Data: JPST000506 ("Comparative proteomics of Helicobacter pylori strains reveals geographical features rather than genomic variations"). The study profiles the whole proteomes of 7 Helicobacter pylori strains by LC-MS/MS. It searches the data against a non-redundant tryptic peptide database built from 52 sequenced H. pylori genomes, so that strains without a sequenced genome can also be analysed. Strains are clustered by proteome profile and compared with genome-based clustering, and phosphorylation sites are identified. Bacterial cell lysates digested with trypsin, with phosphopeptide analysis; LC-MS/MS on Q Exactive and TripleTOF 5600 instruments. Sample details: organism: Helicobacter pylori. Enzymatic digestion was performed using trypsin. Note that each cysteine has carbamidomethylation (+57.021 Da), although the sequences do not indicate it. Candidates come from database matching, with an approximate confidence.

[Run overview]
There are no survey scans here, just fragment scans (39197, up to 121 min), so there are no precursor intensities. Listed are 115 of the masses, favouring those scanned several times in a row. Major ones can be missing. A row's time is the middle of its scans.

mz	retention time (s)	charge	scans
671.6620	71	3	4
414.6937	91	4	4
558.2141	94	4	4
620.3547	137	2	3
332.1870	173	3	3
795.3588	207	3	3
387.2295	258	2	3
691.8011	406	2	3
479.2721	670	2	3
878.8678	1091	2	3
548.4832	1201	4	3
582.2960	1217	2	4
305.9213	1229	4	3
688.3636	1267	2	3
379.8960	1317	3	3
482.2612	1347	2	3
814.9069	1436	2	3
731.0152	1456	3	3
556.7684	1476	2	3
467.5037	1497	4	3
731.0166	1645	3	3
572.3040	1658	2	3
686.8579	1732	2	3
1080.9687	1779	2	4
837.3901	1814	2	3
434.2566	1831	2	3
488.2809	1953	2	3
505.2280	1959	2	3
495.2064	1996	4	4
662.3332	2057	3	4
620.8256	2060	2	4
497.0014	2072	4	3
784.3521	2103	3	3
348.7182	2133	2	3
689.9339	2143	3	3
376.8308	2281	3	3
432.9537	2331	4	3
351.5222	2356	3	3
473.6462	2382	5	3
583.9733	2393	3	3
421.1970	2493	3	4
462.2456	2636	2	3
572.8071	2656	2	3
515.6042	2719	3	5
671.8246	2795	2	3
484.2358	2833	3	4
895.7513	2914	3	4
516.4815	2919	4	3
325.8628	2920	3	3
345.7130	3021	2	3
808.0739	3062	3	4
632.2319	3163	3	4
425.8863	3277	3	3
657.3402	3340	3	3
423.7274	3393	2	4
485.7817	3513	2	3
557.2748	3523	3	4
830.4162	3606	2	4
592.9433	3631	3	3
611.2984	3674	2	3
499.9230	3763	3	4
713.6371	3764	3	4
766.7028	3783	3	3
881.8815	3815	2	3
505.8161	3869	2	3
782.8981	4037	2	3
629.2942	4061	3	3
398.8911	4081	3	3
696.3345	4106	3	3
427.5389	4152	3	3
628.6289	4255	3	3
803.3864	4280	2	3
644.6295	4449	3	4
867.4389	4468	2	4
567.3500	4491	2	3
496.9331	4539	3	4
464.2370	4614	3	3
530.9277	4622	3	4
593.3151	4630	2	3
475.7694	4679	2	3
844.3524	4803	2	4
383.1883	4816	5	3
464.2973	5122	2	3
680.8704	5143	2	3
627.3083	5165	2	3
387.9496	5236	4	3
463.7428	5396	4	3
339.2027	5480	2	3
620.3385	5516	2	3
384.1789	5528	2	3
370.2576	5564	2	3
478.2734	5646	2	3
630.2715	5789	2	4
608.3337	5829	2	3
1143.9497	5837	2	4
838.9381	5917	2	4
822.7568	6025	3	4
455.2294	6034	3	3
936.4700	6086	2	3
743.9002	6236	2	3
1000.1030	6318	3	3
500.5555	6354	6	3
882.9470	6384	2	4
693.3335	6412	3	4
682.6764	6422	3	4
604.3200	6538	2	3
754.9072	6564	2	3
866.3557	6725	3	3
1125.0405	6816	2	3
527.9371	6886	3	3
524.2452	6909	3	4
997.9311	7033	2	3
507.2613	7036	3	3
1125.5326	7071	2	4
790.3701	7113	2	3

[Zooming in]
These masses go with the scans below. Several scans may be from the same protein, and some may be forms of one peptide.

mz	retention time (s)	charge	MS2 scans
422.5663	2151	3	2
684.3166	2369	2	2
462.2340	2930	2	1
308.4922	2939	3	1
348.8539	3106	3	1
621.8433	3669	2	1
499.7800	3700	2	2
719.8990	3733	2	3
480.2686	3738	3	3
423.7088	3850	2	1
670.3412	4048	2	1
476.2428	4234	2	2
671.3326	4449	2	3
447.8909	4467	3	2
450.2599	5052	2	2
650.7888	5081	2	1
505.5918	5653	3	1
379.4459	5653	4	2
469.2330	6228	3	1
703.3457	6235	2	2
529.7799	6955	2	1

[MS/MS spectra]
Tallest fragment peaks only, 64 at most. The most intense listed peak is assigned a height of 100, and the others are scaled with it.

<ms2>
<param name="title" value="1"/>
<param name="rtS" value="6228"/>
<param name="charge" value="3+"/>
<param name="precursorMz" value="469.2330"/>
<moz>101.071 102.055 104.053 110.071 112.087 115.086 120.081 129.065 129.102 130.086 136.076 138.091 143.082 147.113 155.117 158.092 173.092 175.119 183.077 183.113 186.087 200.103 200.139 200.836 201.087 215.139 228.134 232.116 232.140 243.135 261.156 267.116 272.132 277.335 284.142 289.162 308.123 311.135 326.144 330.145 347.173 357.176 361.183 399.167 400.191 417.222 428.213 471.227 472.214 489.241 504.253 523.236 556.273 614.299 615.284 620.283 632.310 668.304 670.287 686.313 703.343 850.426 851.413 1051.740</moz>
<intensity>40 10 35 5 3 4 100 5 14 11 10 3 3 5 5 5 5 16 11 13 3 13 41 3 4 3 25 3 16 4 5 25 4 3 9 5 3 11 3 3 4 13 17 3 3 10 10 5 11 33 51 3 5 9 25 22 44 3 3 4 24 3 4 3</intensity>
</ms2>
Marked peaks: 175.119 y1; 289.162 y2; 417.222 y3; 504.253 y4; 632.310 y5; 850.426 y7; 228.134 b2; 357.176 b3; 428.213 b4; 556.273 b5; 703.343 b6; 158.092 y1-NH3; 272.132 y2-NH3; 400.191 y3-NH3; 614.299 y5-H2O; 615.284 y5-NH3; 686.313 b6-NH3; 200.139 a2; 173.092 internal-EA-CO; 183.077 internal-EA-H2O; 200.103 internal-AQ; 201.087 internal-EA; 215.139 internal-LE-CO; 243.135 internal-LE; 347.173 internal-AQF; 101.071 imm. Q; 102.055 imm. E; 112.087 imm. R-NH3; 120.081 imm. F
Best match: NLEAQFAQSQNR
Conf.: secure, 99%

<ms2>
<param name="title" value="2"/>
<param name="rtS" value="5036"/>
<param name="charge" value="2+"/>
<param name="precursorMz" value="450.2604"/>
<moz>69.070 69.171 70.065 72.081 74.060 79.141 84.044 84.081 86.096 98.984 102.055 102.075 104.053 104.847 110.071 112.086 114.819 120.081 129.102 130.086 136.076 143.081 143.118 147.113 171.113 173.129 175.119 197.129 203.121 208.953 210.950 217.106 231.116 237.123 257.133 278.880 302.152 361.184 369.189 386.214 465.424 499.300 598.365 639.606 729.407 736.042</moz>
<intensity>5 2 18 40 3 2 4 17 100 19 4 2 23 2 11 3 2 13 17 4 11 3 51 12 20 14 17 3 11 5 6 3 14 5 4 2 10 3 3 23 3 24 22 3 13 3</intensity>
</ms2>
Marked peaks: 175.119 y1; 386.214 y3; 499.300 y4; 598.365 y5; 729.407 y6; 171.113 b2; 302.152 b3; 369.189 y3-NH3; 143.118 a2; 203.121 internal-VM-CO; 231.116 internal-VM; 70.065 imm. P; 72.081 imm. V; 86.096 imm. L/I; 104.053 imm. M; 112.086 imm. R-NH3
Best match: AVMVIPNR
Conf.: secure, 99%

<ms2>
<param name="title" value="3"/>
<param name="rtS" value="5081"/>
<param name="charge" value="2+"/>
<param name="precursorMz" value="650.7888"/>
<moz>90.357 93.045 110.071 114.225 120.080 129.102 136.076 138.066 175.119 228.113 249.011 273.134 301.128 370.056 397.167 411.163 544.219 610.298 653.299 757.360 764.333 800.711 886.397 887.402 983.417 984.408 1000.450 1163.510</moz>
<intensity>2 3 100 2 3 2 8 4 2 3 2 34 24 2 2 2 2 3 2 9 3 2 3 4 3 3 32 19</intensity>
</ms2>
Marked peaks: 175.119 y1; 610.298 y5; 757.360 y6; 886.397 y7; 1000.450 y8; 1163.510 y9; 301.128 b2; 544.219 b4; 983.417 y8-NH3; 397.167 b3-H2O; 411.163 b6-NH3++; 273.134 a2; 110.071 imm. H; 120.080 imm. F; 136.076 imm. Y; 887.402 y7 isotope
Best match: HYNEFFSNSR
Conf.: secure, 99%

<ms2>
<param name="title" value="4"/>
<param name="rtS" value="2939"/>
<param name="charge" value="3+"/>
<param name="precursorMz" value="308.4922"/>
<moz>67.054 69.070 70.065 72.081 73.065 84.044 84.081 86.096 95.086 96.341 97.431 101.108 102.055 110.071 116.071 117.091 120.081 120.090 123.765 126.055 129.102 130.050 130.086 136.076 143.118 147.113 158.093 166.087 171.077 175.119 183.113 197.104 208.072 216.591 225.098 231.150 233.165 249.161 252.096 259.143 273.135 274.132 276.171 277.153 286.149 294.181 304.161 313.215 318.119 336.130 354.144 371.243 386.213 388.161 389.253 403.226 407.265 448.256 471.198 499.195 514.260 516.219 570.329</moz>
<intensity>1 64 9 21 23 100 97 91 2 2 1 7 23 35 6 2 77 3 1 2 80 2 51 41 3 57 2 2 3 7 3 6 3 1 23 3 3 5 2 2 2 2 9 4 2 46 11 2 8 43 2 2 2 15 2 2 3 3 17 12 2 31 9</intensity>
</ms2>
Marked peaks: 147.113 y1; 294.181 y2; 407.265 y3; 570.329 y4; 354.144 b3; 129.102 y1-H2O; 130.086 y1-NH3; 276.171 y2-H2O; 277.153 y2-NH3; 389.253 y3-H2O; 336.130 b3-H2O; 499.195 b4-H2O; 102.055 a1; 197.104 internal-SH-CO; 225.098 internal-SH; 388.161 internal-SHY; 84.044 imm. E-H2O; 84.081 imm. K-NH3; 86.096 imm. L/I; 101.108 imm. K; 110.071 imm. H; 120.081 imm. F; 136.076 imm. Y
Best match: ESHYIFK
Conf.: probable, 95%

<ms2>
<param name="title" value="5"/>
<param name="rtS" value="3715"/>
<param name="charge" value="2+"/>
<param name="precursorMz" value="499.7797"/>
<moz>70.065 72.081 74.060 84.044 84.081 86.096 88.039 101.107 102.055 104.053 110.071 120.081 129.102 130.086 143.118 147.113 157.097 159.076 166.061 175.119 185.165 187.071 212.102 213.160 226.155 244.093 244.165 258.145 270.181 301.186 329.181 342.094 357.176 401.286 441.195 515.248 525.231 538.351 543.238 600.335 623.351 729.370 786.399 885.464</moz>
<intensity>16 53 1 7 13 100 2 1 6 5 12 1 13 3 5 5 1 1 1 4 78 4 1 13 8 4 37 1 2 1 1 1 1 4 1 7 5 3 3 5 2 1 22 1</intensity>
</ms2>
Marked peaks: 147.113 y1; 244.165 y2; 600.335 y6; 729.370 y7; 786.399 y8; 885.464 y9; 213.160 b2; 270.181 b3; 129.102 y1-H2O; 130.086 y1-NH3; 226.155 y2-H2O; 185.165 a2; 157.097 internal-VG; 159.076 internal-GE-CO; 187.071 internal-GE; 244.093 internal-GEG; 357.176 internal-GEGI; 70.065 imm. P; 72.081 imm. V; 84.044 imm. E-H2O; 84.081 imm. K-NH3; 86.096 imm. L/I; 101.107 imm. K; 102.055 imm. E
Best match: LVGEGEGIPK
Conf.: secure, 99%

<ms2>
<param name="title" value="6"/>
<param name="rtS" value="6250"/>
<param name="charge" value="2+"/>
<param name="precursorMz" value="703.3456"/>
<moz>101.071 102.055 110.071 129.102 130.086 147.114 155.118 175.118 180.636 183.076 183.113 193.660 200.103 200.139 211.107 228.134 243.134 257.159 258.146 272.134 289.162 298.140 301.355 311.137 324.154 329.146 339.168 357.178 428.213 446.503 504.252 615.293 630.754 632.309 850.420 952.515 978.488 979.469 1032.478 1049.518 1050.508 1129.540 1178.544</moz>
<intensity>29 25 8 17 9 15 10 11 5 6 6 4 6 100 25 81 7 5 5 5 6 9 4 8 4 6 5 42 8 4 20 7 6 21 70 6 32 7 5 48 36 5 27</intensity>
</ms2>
The same neutral mass as scan 1, at another charge and at about the same time. Recurring here: scan 1's b2, b3, b4, y1, y2, y4, y5 and y7.
Marked peaks: 175.118 y1; 289.162 y2; 504.252 y4; 632.309 y5; 850.420 y7; 978.488 y8; 1049.518 y9; 1178.544 y10; 228.134 b2; 357.178 b3; 428.213 b4; 272.134 y2-NH3; 1032.478 y9-NH3; 211.107 b2-NH3; 339.168 b3-H2O; 200.139 a2; 200.103 internal-AQ; 243.134 internal-LE; 311.137 internal-EAQ-H2O; 329.146 internal-EAQ; 101.071 imm. Q; 102.055 imm. E
Best match: NLEAQFAQSQNR
Conf.: secure, 99%

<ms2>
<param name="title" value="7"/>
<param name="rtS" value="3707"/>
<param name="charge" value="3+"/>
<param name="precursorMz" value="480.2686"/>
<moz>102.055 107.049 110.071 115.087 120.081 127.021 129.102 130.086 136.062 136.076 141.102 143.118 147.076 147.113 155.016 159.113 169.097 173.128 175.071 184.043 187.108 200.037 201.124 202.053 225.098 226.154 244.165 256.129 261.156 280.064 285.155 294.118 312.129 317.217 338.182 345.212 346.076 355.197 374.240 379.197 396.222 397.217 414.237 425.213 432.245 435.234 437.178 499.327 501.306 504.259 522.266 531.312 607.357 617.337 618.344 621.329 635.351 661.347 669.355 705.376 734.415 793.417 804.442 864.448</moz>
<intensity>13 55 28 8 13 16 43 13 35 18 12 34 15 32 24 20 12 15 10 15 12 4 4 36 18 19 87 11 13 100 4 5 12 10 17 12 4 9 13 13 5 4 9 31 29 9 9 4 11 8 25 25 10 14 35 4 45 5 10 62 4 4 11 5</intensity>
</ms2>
Marked peaks: 147.113 y1; 244.165 y2; 345.212 y3; 432.245 y4; 531.312 y5; 618.344 y6; 705.376 y7; 804.442 y8; 201.124 b2; 338.182 b3; 425.213 b4; 522.266 b5; 635.351 b6; 734.415 b7; 129.102 y1-H2O; 130.086 y1-NH3; 226.154 y2-H2O; 414.237 y4-H2O; 504.259 b5-H2O; 617.337 b6-H2O; 173.128 a2; 397.217 a4; 607.357 a6; 147.076 internal-SS-CO; 159.113 internal-VS-CO; 169.097 internal-VS-H2O; 175.071 internal-SS; 187.108 internal-VS; 225.098 internal-SH; 294.118 internal-SHS-H2O; 312.129 internal-SHS; 435.234 internal-HSPL; 110.071 imm. H
Best match: ISHSPLVSSVSTPK
Conf.: secure, 99%

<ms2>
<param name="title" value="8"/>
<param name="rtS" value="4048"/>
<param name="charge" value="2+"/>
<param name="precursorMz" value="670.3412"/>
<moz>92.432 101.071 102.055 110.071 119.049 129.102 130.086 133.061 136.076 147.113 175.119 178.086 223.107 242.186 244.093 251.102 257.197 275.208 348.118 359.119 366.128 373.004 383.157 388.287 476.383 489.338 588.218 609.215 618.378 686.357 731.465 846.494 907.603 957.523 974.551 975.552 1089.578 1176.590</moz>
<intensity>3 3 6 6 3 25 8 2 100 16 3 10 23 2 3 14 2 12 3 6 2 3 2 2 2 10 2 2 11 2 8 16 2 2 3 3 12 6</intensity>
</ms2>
Marked peaks: 147.113 y1; 275.208 y2; 388.287 y3; 489.338 y4; 618.378 y5; 731.465 y6; 846.494 y7; 974.551 y8; 1089.578 y9; 251.102 b2; 366.128 b3; 609.215 b5; 129.102 y1-H2O; 130.086 y1-NH3; 257.197 y2-H2O; 957.523 y8-NH3; 348.118 b3-H2O; 223.107 a2; 242.186 internal-LK; 244.093 internal-DQ; 359.119 internal-DQD; 101.071 imm. Q; 102.055 imm. E; 136.076 imm. Y; 975.552 y8 isotope
Best match: YSDQDIETLKK
Conf.: secure, 99%

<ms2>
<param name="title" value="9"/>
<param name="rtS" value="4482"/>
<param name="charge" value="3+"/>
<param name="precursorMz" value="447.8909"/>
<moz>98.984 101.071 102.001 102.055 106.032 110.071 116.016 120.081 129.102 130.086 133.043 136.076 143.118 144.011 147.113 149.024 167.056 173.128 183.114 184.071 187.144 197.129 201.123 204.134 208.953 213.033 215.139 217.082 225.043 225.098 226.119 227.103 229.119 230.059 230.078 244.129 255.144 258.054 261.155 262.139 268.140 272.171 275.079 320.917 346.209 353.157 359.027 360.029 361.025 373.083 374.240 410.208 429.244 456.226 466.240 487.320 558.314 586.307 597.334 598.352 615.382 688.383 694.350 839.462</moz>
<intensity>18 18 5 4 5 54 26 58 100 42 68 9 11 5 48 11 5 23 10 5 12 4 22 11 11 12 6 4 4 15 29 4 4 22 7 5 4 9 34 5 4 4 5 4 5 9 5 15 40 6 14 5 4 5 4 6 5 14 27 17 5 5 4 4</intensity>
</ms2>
Marked peaks: 147.113 y1; 261.155 y2; 374.240 y3; 487.320 y4; 615.382 y5; 839.462 y7; 275.079 b2; 129.102 y1-H2O; 130.086 y1-NH3; 244.129 y2-NH3; 598.352 y5-NH3; 258.054 b2-NH3; 373.083 b3-NH3; 133.043 a1; 353.157 internal-SHQ; 466.240 internal-LSHQ; 101.071 imm. Q; 110.071 imm. H
Best match: CNDLSHQILNK
Conf.: secure, 99%

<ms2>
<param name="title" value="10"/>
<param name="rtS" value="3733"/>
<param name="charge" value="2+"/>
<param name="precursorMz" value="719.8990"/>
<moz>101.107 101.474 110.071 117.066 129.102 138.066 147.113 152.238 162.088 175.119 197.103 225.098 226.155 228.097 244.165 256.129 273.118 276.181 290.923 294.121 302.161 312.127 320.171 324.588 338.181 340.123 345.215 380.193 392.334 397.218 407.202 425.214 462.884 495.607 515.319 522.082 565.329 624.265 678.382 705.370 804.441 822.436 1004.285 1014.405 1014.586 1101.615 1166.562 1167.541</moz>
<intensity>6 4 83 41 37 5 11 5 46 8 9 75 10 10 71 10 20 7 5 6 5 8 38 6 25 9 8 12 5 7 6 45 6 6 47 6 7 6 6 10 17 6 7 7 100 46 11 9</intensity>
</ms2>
Same neutral mass as scan 7, in a different charge state and at about the same time. Shared peaks include that scan's b3, b4, y1, y2, y3, y7 and y8.
Marked peaks: 147.113 y1; 244.165 y2; 345.215 y3; 705.370 y7; 804.441 y8; 1014.586 y10; 1101.615 y11; 338.181 b3; 425.214 b4; 129.102 y1-H2O; 226.155 y2-H2O; 320.171 b3-H2O; 407.202 b4-H2O; 397.218 a4; 197.103 internal-SH-CO; 225.098 internal-SH; 294.121 internal-SHS-H2O; 312.127 internal-SHS; 101.107 imm. K; 110.071 imm. H
Best match: ISHSPLVSSVSTPK
Conf.: secure, 99%

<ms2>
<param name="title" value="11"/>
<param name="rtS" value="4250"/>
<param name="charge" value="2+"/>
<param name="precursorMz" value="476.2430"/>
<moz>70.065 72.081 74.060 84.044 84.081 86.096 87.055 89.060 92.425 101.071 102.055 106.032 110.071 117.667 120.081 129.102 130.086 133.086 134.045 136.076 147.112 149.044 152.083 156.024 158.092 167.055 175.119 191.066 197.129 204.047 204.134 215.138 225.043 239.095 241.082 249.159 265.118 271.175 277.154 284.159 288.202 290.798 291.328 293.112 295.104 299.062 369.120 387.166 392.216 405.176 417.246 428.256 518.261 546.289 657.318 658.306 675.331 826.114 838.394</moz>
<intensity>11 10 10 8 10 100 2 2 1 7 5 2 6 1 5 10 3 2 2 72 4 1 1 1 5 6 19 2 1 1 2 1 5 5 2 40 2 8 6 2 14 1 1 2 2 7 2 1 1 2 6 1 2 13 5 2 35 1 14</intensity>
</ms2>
Marked peaks: 175.119 y1; 288.202 y2; 417.246 y3; 546.289 y4; 675.331 y5; 838.394 y6; 277.154 b2; 158.092 y1-NH3; 271.175 y2-NH3; 657.318 y5-H2O; 658.306 y5-NH3; 249.159 a2; 265.118 internal-YE-CO; 293.112 internal-YE; 84.044 imm. E-H2O; 86.096 imm. L/I; 102.055 imm. E; 136.076 imm. Y
Best match: LYEEELR
Conf.: favoured, 75%
Next best: LYEEEIR, outside chance, 20%
These differ only by I and L, which have the same mass.

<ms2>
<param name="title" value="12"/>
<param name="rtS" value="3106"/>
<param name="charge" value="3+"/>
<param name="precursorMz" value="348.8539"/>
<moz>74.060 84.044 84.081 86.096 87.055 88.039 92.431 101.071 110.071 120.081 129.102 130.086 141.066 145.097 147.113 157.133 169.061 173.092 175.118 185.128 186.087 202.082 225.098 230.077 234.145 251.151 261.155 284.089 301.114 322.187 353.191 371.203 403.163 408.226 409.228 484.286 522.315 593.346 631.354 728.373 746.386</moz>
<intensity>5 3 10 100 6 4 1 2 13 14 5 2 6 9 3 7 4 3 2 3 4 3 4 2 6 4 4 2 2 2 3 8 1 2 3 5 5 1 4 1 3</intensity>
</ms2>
Marked peaks: 147.113 y1; 74.060 y1++; 234.145 y2; 371.203 y3; 484.286 y4; 631.354 y5; 746.386 y6; 185.128 b2; 129.102 y1-H2O; 130.086 y1-NH3; 353.191 y3-H2O; 728.373 y6-H2O; 157.133 a2; 186.087 internal-AN; 202.082 internal-ND-CO; 225.098 internal-HS; 230.077 internal-ND; 251.151 internal-IH; 301.114 internal-AND; 84.081 imm. K-NH3; 86.096 imm. L/I; 87.055 imm. N; 88.039 imm. D; 110.071 imm. H; 120.081 imm. F
Best match: IANDFIHSK
Conf.: secure, 99%

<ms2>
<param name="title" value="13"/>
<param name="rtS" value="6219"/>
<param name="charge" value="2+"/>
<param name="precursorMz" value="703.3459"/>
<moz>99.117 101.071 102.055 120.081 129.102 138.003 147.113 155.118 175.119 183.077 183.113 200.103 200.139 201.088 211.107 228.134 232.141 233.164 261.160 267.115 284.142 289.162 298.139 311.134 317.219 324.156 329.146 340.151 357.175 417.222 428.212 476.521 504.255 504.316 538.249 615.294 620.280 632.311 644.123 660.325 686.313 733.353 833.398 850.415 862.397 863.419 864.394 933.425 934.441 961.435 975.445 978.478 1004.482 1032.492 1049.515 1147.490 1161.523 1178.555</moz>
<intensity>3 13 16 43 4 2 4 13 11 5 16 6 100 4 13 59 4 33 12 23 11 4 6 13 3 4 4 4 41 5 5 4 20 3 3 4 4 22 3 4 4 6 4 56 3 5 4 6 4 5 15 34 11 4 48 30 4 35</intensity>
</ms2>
Same neutral mass as scan 1, at another charge and at about the same time. Shared peaks include that scan's b3, b4, y1, y2, y3, y4, y5 and y7.
Marked peaks: 175.119 y1; 289.162 y2; 417.222 y3; 504.255 y4; 632.311 y5; 850.415 y7; 978.478 y8; 1049.515 y9; 1178.555 y10; 228.134 b2; 357.175 b3; 428.212 b4; 833.398 y7-NH3; 1032.492 y9-NH3; 1161.523 y10-NH3; 211.107 b2-NH3; 340.151 b3-NH3; 686.313 b6-NH3; 200.139 a2; 183.077 internal-EA-H2O; 200.103 internal-AQ; 201.088 internal-EA; 311.134 internal-EAQ-H2O; 329.146 internal-EAQ; 101.071 imm. Q; 102.055 imm. E; 120.081 imm. F
Best match: NLEAQFAQSQNR
Conf.: secure, 99%

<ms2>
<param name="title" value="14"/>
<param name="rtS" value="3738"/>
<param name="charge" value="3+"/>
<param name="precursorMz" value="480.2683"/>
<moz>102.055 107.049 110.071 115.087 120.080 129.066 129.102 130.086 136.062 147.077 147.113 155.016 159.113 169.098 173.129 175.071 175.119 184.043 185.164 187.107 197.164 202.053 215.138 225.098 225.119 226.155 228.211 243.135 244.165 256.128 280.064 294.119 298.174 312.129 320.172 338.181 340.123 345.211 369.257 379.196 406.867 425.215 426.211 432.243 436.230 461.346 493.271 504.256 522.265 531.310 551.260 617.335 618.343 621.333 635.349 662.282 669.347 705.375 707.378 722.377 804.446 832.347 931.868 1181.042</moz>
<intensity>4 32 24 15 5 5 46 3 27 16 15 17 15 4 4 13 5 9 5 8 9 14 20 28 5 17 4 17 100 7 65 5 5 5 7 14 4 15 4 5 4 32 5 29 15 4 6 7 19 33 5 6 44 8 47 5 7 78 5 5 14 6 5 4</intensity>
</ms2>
The same neutral mass as scan 10, at another charge and at about the same time. Recurring here: that scan's b3, b4, y1, y2, y3, y7 and y8.
Marked peaks: 147.113 y1; 244.165 y2; 345.211 y3; 432.243 y4; 531.310 y5; 618.343 y6; 705.375 y7; 804.446 y8; 338.181 b3; 425.215 b4; 522.265 b5; 635.349 b6; 129.102 y1-H2O; 130.086 y1-NH3; 226.155 y2-H2O; 320.172 b3-H2O; 504.256 b5-H2O; 617.335 b6-H2O; 173.129 a2; 147.077 internal-SS-CO; 159.113 internal-VS-CO; 169.098 internal-VS-H2O; 175.071 internal-SS; 187.107 internal-VS; 225.098 internal-SH; 294.119 internal-SHS-H2O; 298.174 internal-SPL; 312.129 internal-SHS; 110.071 imm. H
Best match: ISHSPLVSSVSTPK
Conf.: secure, 99%

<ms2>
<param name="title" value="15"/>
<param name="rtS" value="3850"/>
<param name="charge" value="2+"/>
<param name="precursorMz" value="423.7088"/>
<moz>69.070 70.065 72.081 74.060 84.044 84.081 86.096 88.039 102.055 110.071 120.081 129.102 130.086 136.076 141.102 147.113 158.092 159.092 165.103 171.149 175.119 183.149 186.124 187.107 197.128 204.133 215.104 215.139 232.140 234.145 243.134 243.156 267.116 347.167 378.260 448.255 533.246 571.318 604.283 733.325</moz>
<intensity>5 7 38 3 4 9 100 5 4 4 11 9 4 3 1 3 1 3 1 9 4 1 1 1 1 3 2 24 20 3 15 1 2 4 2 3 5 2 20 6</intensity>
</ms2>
Marked peaks: 175.119 y1; 232.140 y2; 347.167 y3; 533.246 y4; 604.283 y5; 733.325 y6; 243.134 b2; 158.092 y1-NH3; 215.139 a2; 84.044 imm. E-H2O; 86.096 imm. L/I; 88.039 imm. D; 102.055 imm. E; 159.092 imm. W
Best match: IEAWDGR
Conf.: secure, 99%

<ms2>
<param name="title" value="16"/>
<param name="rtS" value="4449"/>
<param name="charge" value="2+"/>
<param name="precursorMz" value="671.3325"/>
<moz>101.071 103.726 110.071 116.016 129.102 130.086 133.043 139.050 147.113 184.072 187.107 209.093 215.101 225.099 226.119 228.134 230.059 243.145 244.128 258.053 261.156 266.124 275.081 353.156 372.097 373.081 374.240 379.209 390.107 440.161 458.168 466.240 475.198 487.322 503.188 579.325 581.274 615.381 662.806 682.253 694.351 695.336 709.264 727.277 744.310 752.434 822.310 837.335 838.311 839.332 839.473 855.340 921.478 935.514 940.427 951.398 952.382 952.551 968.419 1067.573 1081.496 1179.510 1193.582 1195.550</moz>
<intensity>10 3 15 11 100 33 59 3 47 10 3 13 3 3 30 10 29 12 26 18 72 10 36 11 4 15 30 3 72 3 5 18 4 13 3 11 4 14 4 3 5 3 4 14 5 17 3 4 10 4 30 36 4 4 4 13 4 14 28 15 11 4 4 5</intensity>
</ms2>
Same neutral mass as scan 9, at another charge. Shared peaks include that scan's b2, y1, y2, y3, y4, y5 and y7.
Marked peaks: 147.113 y1; 261.156 y2; 374.240 y3; 487.322 y4; 615.381 y5; 752.434 y6; 839.473 y7; 952.551 y8; 1067.573 y9; 275.081 b2; 390.107 b3; 503.188 b4; 727.277 b6; 855.340 b7; 968.419 b8; 1081.496 b9; 1195.550 b10; 129.102 y1-H2O; 130.086 y1-NH3; 243.145 y2-H2O; 244.128 y2-NH3; 935.514 y8-NH3; 258.053 b2-NH3; 372.097 b3-H2O; 373.081 b3-NH3; 709.264 b6-H2O; 837.335 b7-H2O; 838.311 b7-NH3; 951.398 b8-NH3; 133.043 a1; 475.198 a4; 940.427 a8; 662.806 parent-NH3++; 225.099 internal-SH; 228.134 internal-LN; 266.124 internal-HQ; 353.156 internal-SHQ; 379.209 internal-HQI; 466.240 internal-LSHQ; 101.071 imm. Q; 110.071 imm. H
Best match: CNDLSHQILNK
Conf.: secure, 99%

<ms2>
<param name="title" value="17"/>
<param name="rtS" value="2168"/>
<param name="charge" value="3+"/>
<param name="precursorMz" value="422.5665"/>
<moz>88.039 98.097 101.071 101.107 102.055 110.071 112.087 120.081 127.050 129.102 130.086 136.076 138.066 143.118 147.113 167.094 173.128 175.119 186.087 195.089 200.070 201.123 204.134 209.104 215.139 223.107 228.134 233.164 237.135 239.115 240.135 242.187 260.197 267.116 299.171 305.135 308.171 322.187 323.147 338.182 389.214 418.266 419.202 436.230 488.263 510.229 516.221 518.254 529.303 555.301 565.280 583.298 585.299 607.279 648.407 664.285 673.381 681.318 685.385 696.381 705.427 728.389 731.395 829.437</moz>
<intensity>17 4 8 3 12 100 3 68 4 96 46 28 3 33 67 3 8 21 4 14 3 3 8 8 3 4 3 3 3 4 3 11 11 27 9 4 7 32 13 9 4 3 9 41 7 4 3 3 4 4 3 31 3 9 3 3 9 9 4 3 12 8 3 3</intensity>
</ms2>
Marked peaks: nothing assigned
Best match: no reliable match
Some peaks fit a peptide that may have been co-isolated: HGQLFIK (2+), giving 147.113 y1; 195.089 b2; 260.197 y2; 323.147 b3; 436.230 b4; 583.298 b5; 648.407 y5; 696.381 b6; 705.427 y6

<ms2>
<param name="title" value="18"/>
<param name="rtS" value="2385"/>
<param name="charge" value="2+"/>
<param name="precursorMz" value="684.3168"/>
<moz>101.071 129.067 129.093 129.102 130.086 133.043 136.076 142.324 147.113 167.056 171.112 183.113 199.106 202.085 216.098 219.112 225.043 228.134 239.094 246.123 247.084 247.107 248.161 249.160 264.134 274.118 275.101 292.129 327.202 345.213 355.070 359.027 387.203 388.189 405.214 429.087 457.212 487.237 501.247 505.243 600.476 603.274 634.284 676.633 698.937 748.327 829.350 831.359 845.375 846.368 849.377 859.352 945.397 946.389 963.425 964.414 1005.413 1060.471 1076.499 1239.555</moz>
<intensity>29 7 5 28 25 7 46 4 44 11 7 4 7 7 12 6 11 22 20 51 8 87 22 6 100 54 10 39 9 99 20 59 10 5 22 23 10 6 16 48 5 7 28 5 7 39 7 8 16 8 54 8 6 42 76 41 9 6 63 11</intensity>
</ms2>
Marked peaks: 147.113 y1; 248.161 y2; 345.213 y3; 505.243 y4; 634.284 y5; 748.327 y6; 849.377 y7; 963.425 y8; 1076.499 y9; 1239.555 y10; 292.129 b2; 405.214 b3; 129.102 y1-H2O; 130.086 y1-NH3; 327.202 y3-H2O; 487.237 y4-H2O; 831.359 y7-H2O; 945.397 y8-H2O; 946.389 y8-NH3; 274.118 b2-H2O; 275.101 b2-NH3; 387.203 b3-H2O; 388.189 b3-NH3; 501.247 b4-H2O; 603.274 b5-NH3; 845.375 b7-H2O; 846.368 b7-NH3; 1005.413 b8-H2O; 101.071 a1; 264.134 a2; 171.112 internal-PT-CO; 199.106 internal-PT; 216.098 internal-NT; 228.134 internal-LN; 133.043 imm. C(cam); 136.076 imm. Y
Best match: QYLNTNECPTK
Conf.: secure, 99%

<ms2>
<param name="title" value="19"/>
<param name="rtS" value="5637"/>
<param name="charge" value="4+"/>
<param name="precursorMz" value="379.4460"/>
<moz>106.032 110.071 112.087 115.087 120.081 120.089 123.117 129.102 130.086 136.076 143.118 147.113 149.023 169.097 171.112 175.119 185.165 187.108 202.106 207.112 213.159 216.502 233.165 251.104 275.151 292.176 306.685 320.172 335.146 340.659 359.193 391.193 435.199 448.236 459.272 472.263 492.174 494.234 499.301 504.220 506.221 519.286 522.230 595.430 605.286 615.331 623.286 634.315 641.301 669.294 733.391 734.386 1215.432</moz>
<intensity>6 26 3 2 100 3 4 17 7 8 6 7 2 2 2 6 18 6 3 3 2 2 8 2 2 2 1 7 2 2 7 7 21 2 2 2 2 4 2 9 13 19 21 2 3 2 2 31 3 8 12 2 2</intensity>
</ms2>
Marked peaks: 147.113 y1; 519.286 y4; 634.315 y5; 733.391 y6; 320.172 b2; 435.199 b3; 522.230 b4; 669.294 b5; 129.102 y1-H2O; 130.086 y1-NH3; 504.220 b4-H2O; 292.176 a2; 494.234 a4; 641.301 a5; 185.165 internal-IV-CO; 213.159 internal-IV; 112.087 imm. R-NH3; 120.081 imm. F; 136.076 imm. Y
Best match: RYDSFIVDSERK
Conf.: secure, 99%

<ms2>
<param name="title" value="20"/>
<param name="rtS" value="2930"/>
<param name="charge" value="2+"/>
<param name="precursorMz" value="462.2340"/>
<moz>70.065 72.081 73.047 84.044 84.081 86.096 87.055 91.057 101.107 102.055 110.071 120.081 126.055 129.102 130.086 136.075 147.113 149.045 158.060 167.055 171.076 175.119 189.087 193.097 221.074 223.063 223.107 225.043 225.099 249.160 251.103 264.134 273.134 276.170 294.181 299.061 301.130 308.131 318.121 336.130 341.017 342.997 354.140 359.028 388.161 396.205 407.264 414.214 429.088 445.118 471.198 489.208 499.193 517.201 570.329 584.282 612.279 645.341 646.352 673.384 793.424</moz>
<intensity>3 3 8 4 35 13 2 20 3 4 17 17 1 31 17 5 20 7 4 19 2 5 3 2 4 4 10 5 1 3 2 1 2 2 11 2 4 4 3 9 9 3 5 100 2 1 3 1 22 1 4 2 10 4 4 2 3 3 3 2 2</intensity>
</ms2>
The same neutral mass as scan 4, in a different charge state and at about the same time. The peaks in common include scan 4's b3, y1, y2, y3 and y4.
Marked peaks: 147.113 y1; 294.181 y2; 407.264 y3; 570.329 y4; 354.140 b3; 517.201 b4; 129.102 y1-H2O; 130.086 y1-NH3; 276.170 y2-H2O; 336.130 b3-H2O; 499.193 b4-H2O; 612.279 b5-H2O; 102.055 a1; 189.087 a2; 489.208 a4; 388.161 internal-SHY; 414.214 internal-HYI; 84.044 imm. E-H2O; 84.081 imm. K-NH3; 86.096 imm. L/I; 101.107 imm. K; 110.071 imm. H; 120.081 imm. F; 136.075 imm. Y
Best match: ESHYIFK
Conf.: probable, 95%

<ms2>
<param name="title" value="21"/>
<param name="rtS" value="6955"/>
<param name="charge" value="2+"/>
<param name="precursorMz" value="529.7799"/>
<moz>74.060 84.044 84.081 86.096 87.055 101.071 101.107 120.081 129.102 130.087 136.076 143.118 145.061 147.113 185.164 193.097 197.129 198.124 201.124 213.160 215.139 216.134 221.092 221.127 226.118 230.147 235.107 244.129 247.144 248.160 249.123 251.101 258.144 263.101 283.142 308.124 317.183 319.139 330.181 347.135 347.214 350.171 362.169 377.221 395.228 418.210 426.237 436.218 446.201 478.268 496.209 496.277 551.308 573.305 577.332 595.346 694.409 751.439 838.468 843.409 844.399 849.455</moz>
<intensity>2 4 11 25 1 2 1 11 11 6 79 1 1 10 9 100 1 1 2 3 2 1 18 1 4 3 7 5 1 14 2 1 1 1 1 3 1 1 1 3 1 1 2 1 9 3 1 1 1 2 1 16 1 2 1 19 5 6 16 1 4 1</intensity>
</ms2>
Marked peaks: 147.113 y1; 248.160 y2; 395.228 y3; 496.277 y4; 595.346 y5; 694.409 y6; 751.439 y7; 838.468 y8; 221.092 b2; 308.124 b3; 129.102 y1-H2O; 130.087 y1-NH3; 230.147 y2-H2O; 377.221 y3-H2O; 478.268 y4-H2O; 577.332 y5-H2O; 347.135 b4-H2O; 446.201 b5-H2O; 193.097 a2; 145.061 internal-SG; 201.124 internal-VT; 221.127 internal-TF-CO; 226.118 internal-SGV-H2O; 244.129 internal-SGV; 249.123 internal-TF; 251.101 internal-YS; 350.171 internal-TFT; 74.060 imm. T; 84.081 imm. K-NH3; 101.107 imm. K; 120.081 imm. F; 136.076 imm. Y
Best match: GYSGVVTFTK
Conf.: secure, 99%

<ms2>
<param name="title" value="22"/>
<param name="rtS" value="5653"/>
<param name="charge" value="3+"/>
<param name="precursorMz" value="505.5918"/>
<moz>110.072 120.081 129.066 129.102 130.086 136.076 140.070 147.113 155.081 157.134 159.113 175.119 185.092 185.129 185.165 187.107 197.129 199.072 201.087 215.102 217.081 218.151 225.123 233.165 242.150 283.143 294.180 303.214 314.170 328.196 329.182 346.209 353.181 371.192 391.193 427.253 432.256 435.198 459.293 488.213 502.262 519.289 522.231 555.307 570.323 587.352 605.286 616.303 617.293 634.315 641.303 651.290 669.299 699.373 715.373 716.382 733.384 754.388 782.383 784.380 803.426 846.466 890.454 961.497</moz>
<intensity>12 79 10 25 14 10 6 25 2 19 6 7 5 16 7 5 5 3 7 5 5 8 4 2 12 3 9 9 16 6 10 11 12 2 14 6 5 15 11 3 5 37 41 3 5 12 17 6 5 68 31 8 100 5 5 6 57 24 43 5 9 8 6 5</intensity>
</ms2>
The same neutral mass as scan 19, in a different charge state and at about the same time. The peaks in common include scan 19's b3, b4, b5, y1, y4, y5 and y6.
Marked peaks: 147.113 y1; 303.214 y2; 432.256 y3; 519.289 y4; 634.315 y5; 733.384 y6; 846.466 y7; 435.198 b3; 522.231 b4; 669.299 b5; 782.383 b6; 129.102 y1-H2O; 130.086 y1-NH3; 502.262 y4-NH3; 616.303 y5-H2O; 617.293 y5-NH3; 715.373 y6-H2O; 651.290 b5-H2O; 641.303 a5; 754.388 a6; 187.107 internal-VD-CO; 199.072 internal-SE-H2O; 215.102 internal-VD; 217.081 internal-SE; 488.213 internal-DSER; 120.081 imm. F; 136.076 imm. Y
Best match: RYDSFIVDSERK
Conf.: secure, 99%

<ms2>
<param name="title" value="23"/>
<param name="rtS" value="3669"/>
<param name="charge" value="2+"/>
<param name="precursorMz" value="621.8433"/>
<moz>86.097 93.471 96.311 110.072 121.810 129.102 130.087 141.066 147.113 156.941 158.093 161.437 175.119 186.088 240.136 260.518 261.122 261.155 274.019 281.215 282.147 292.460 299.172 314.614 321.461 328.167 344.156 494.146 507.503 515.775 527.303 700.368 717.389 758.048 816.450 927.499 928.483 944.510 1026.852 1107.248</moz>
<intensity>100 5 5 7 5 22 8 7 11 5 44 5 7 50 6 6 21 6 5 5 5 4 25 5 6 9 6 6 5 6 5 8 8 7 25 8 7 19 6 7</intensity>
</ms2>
Marked peaks: 147.113 y1; 261.155 y2; 717.389 y6; 816.450 y7; 944.510 y8; 186.088 b2; 299.172 b3; 129.102 y1-H2O; 130.087 y1-NH3; 700.368 y6-NH3; 927.499 y8-NH3; 282.147 b3-NH3; 158.093 a2; 344.156 internal-QNT; 86.097 imm. L/I
Best match: NAIQVQNTLNK
Conf.: secure, 99%

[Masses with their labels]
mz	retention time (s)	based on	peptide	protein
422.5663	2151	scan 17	unknown	-
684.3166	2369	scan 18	QYLNTNECPTK	a variant or close relative of TonB-dependent receptor family protein (A0A7K1NZE2)
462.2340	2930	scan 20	ESHYIFK	carA
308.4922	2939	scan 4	ESHYIFK	carA
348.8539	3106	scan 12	IANDFIHSK	Competence protein (A0A024C9F8)
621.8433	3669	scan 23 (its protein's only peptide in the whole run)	NAIQVQNTLNK	flgI (rests on one peptide)
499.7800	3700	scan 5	LVGEGEGIPK	thrB
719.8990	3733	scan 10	ISHSPLVSSVSTPK	carA
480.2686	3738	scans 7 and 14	ISHSPLVSSVSTPK	carA
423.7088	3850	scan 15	IEAWDGR	TonB-dependent receptor family protein (A0A7K1NZE2)
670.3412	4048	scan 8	YSDQDIETLKK	DUF262 domain-containing protein (A0A7G1HTT3)
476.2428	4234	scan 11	LYEEELR (I or L uncertain)	Competence protein (A0A024C9F8)
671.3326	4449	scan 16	CNDLSHQILNK	Competence protein (A0A024C9F8)
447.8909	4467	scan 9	CNDLSHQILNK	Competence protein (A0A024C9F8)
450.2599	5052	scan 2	AVMVIPNR	thrB
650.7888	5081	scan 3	HYNEFFSNSR	carA
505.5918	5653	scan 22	RYDSFIVDSERK	Uncharacterized protein (A0A4Y4XCE6)
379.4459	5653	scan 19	RYDSFIVDSERK	Uncharacterized protein (A0A4Y4XCE6)
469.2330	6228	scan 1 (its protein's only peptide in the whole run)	NLEAQFAQSQNR	Helicobacter outer membrane protein (A0AAD1DB39) (rests on one peptide)
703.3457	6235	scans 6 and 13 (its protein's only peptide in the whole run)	NLEAQFAQSQNR	Helicobacter outer membrane protein (A0AAD1DB39) (rests on one peptide)
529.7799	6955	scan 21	GYSGVVTFTK	Exodeoxyribonuclease III (A0A4Y4UFV8)

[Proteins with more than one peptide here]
- Scans 2 and 5: 2 peptides of Homoserine kinase (thrB, O25690). These scans cover residues 41-50 and 160-167 of its 293 residues.
- Scans 3, 4, 7, 10, 14 and 20: 3 peptides of Carbamoyl phosphate synthase small chain (carA, A0AB36KB58). These scans cover residues 80-89, 148-161 and 360-366 of its 375 residues.
- Scans 9, 11, 12 and 16: 3 peptides of Competence protein (AA973_05590, A0A024C9F8). These scans cover residues 15-23, 99-109 and 172-178 of its 183 residues.
- Scans 15 and 18: 2 peptides of TonB-dependent receptor family protein (F7218_02790, A0A7K1NZE2) or of its close relatives.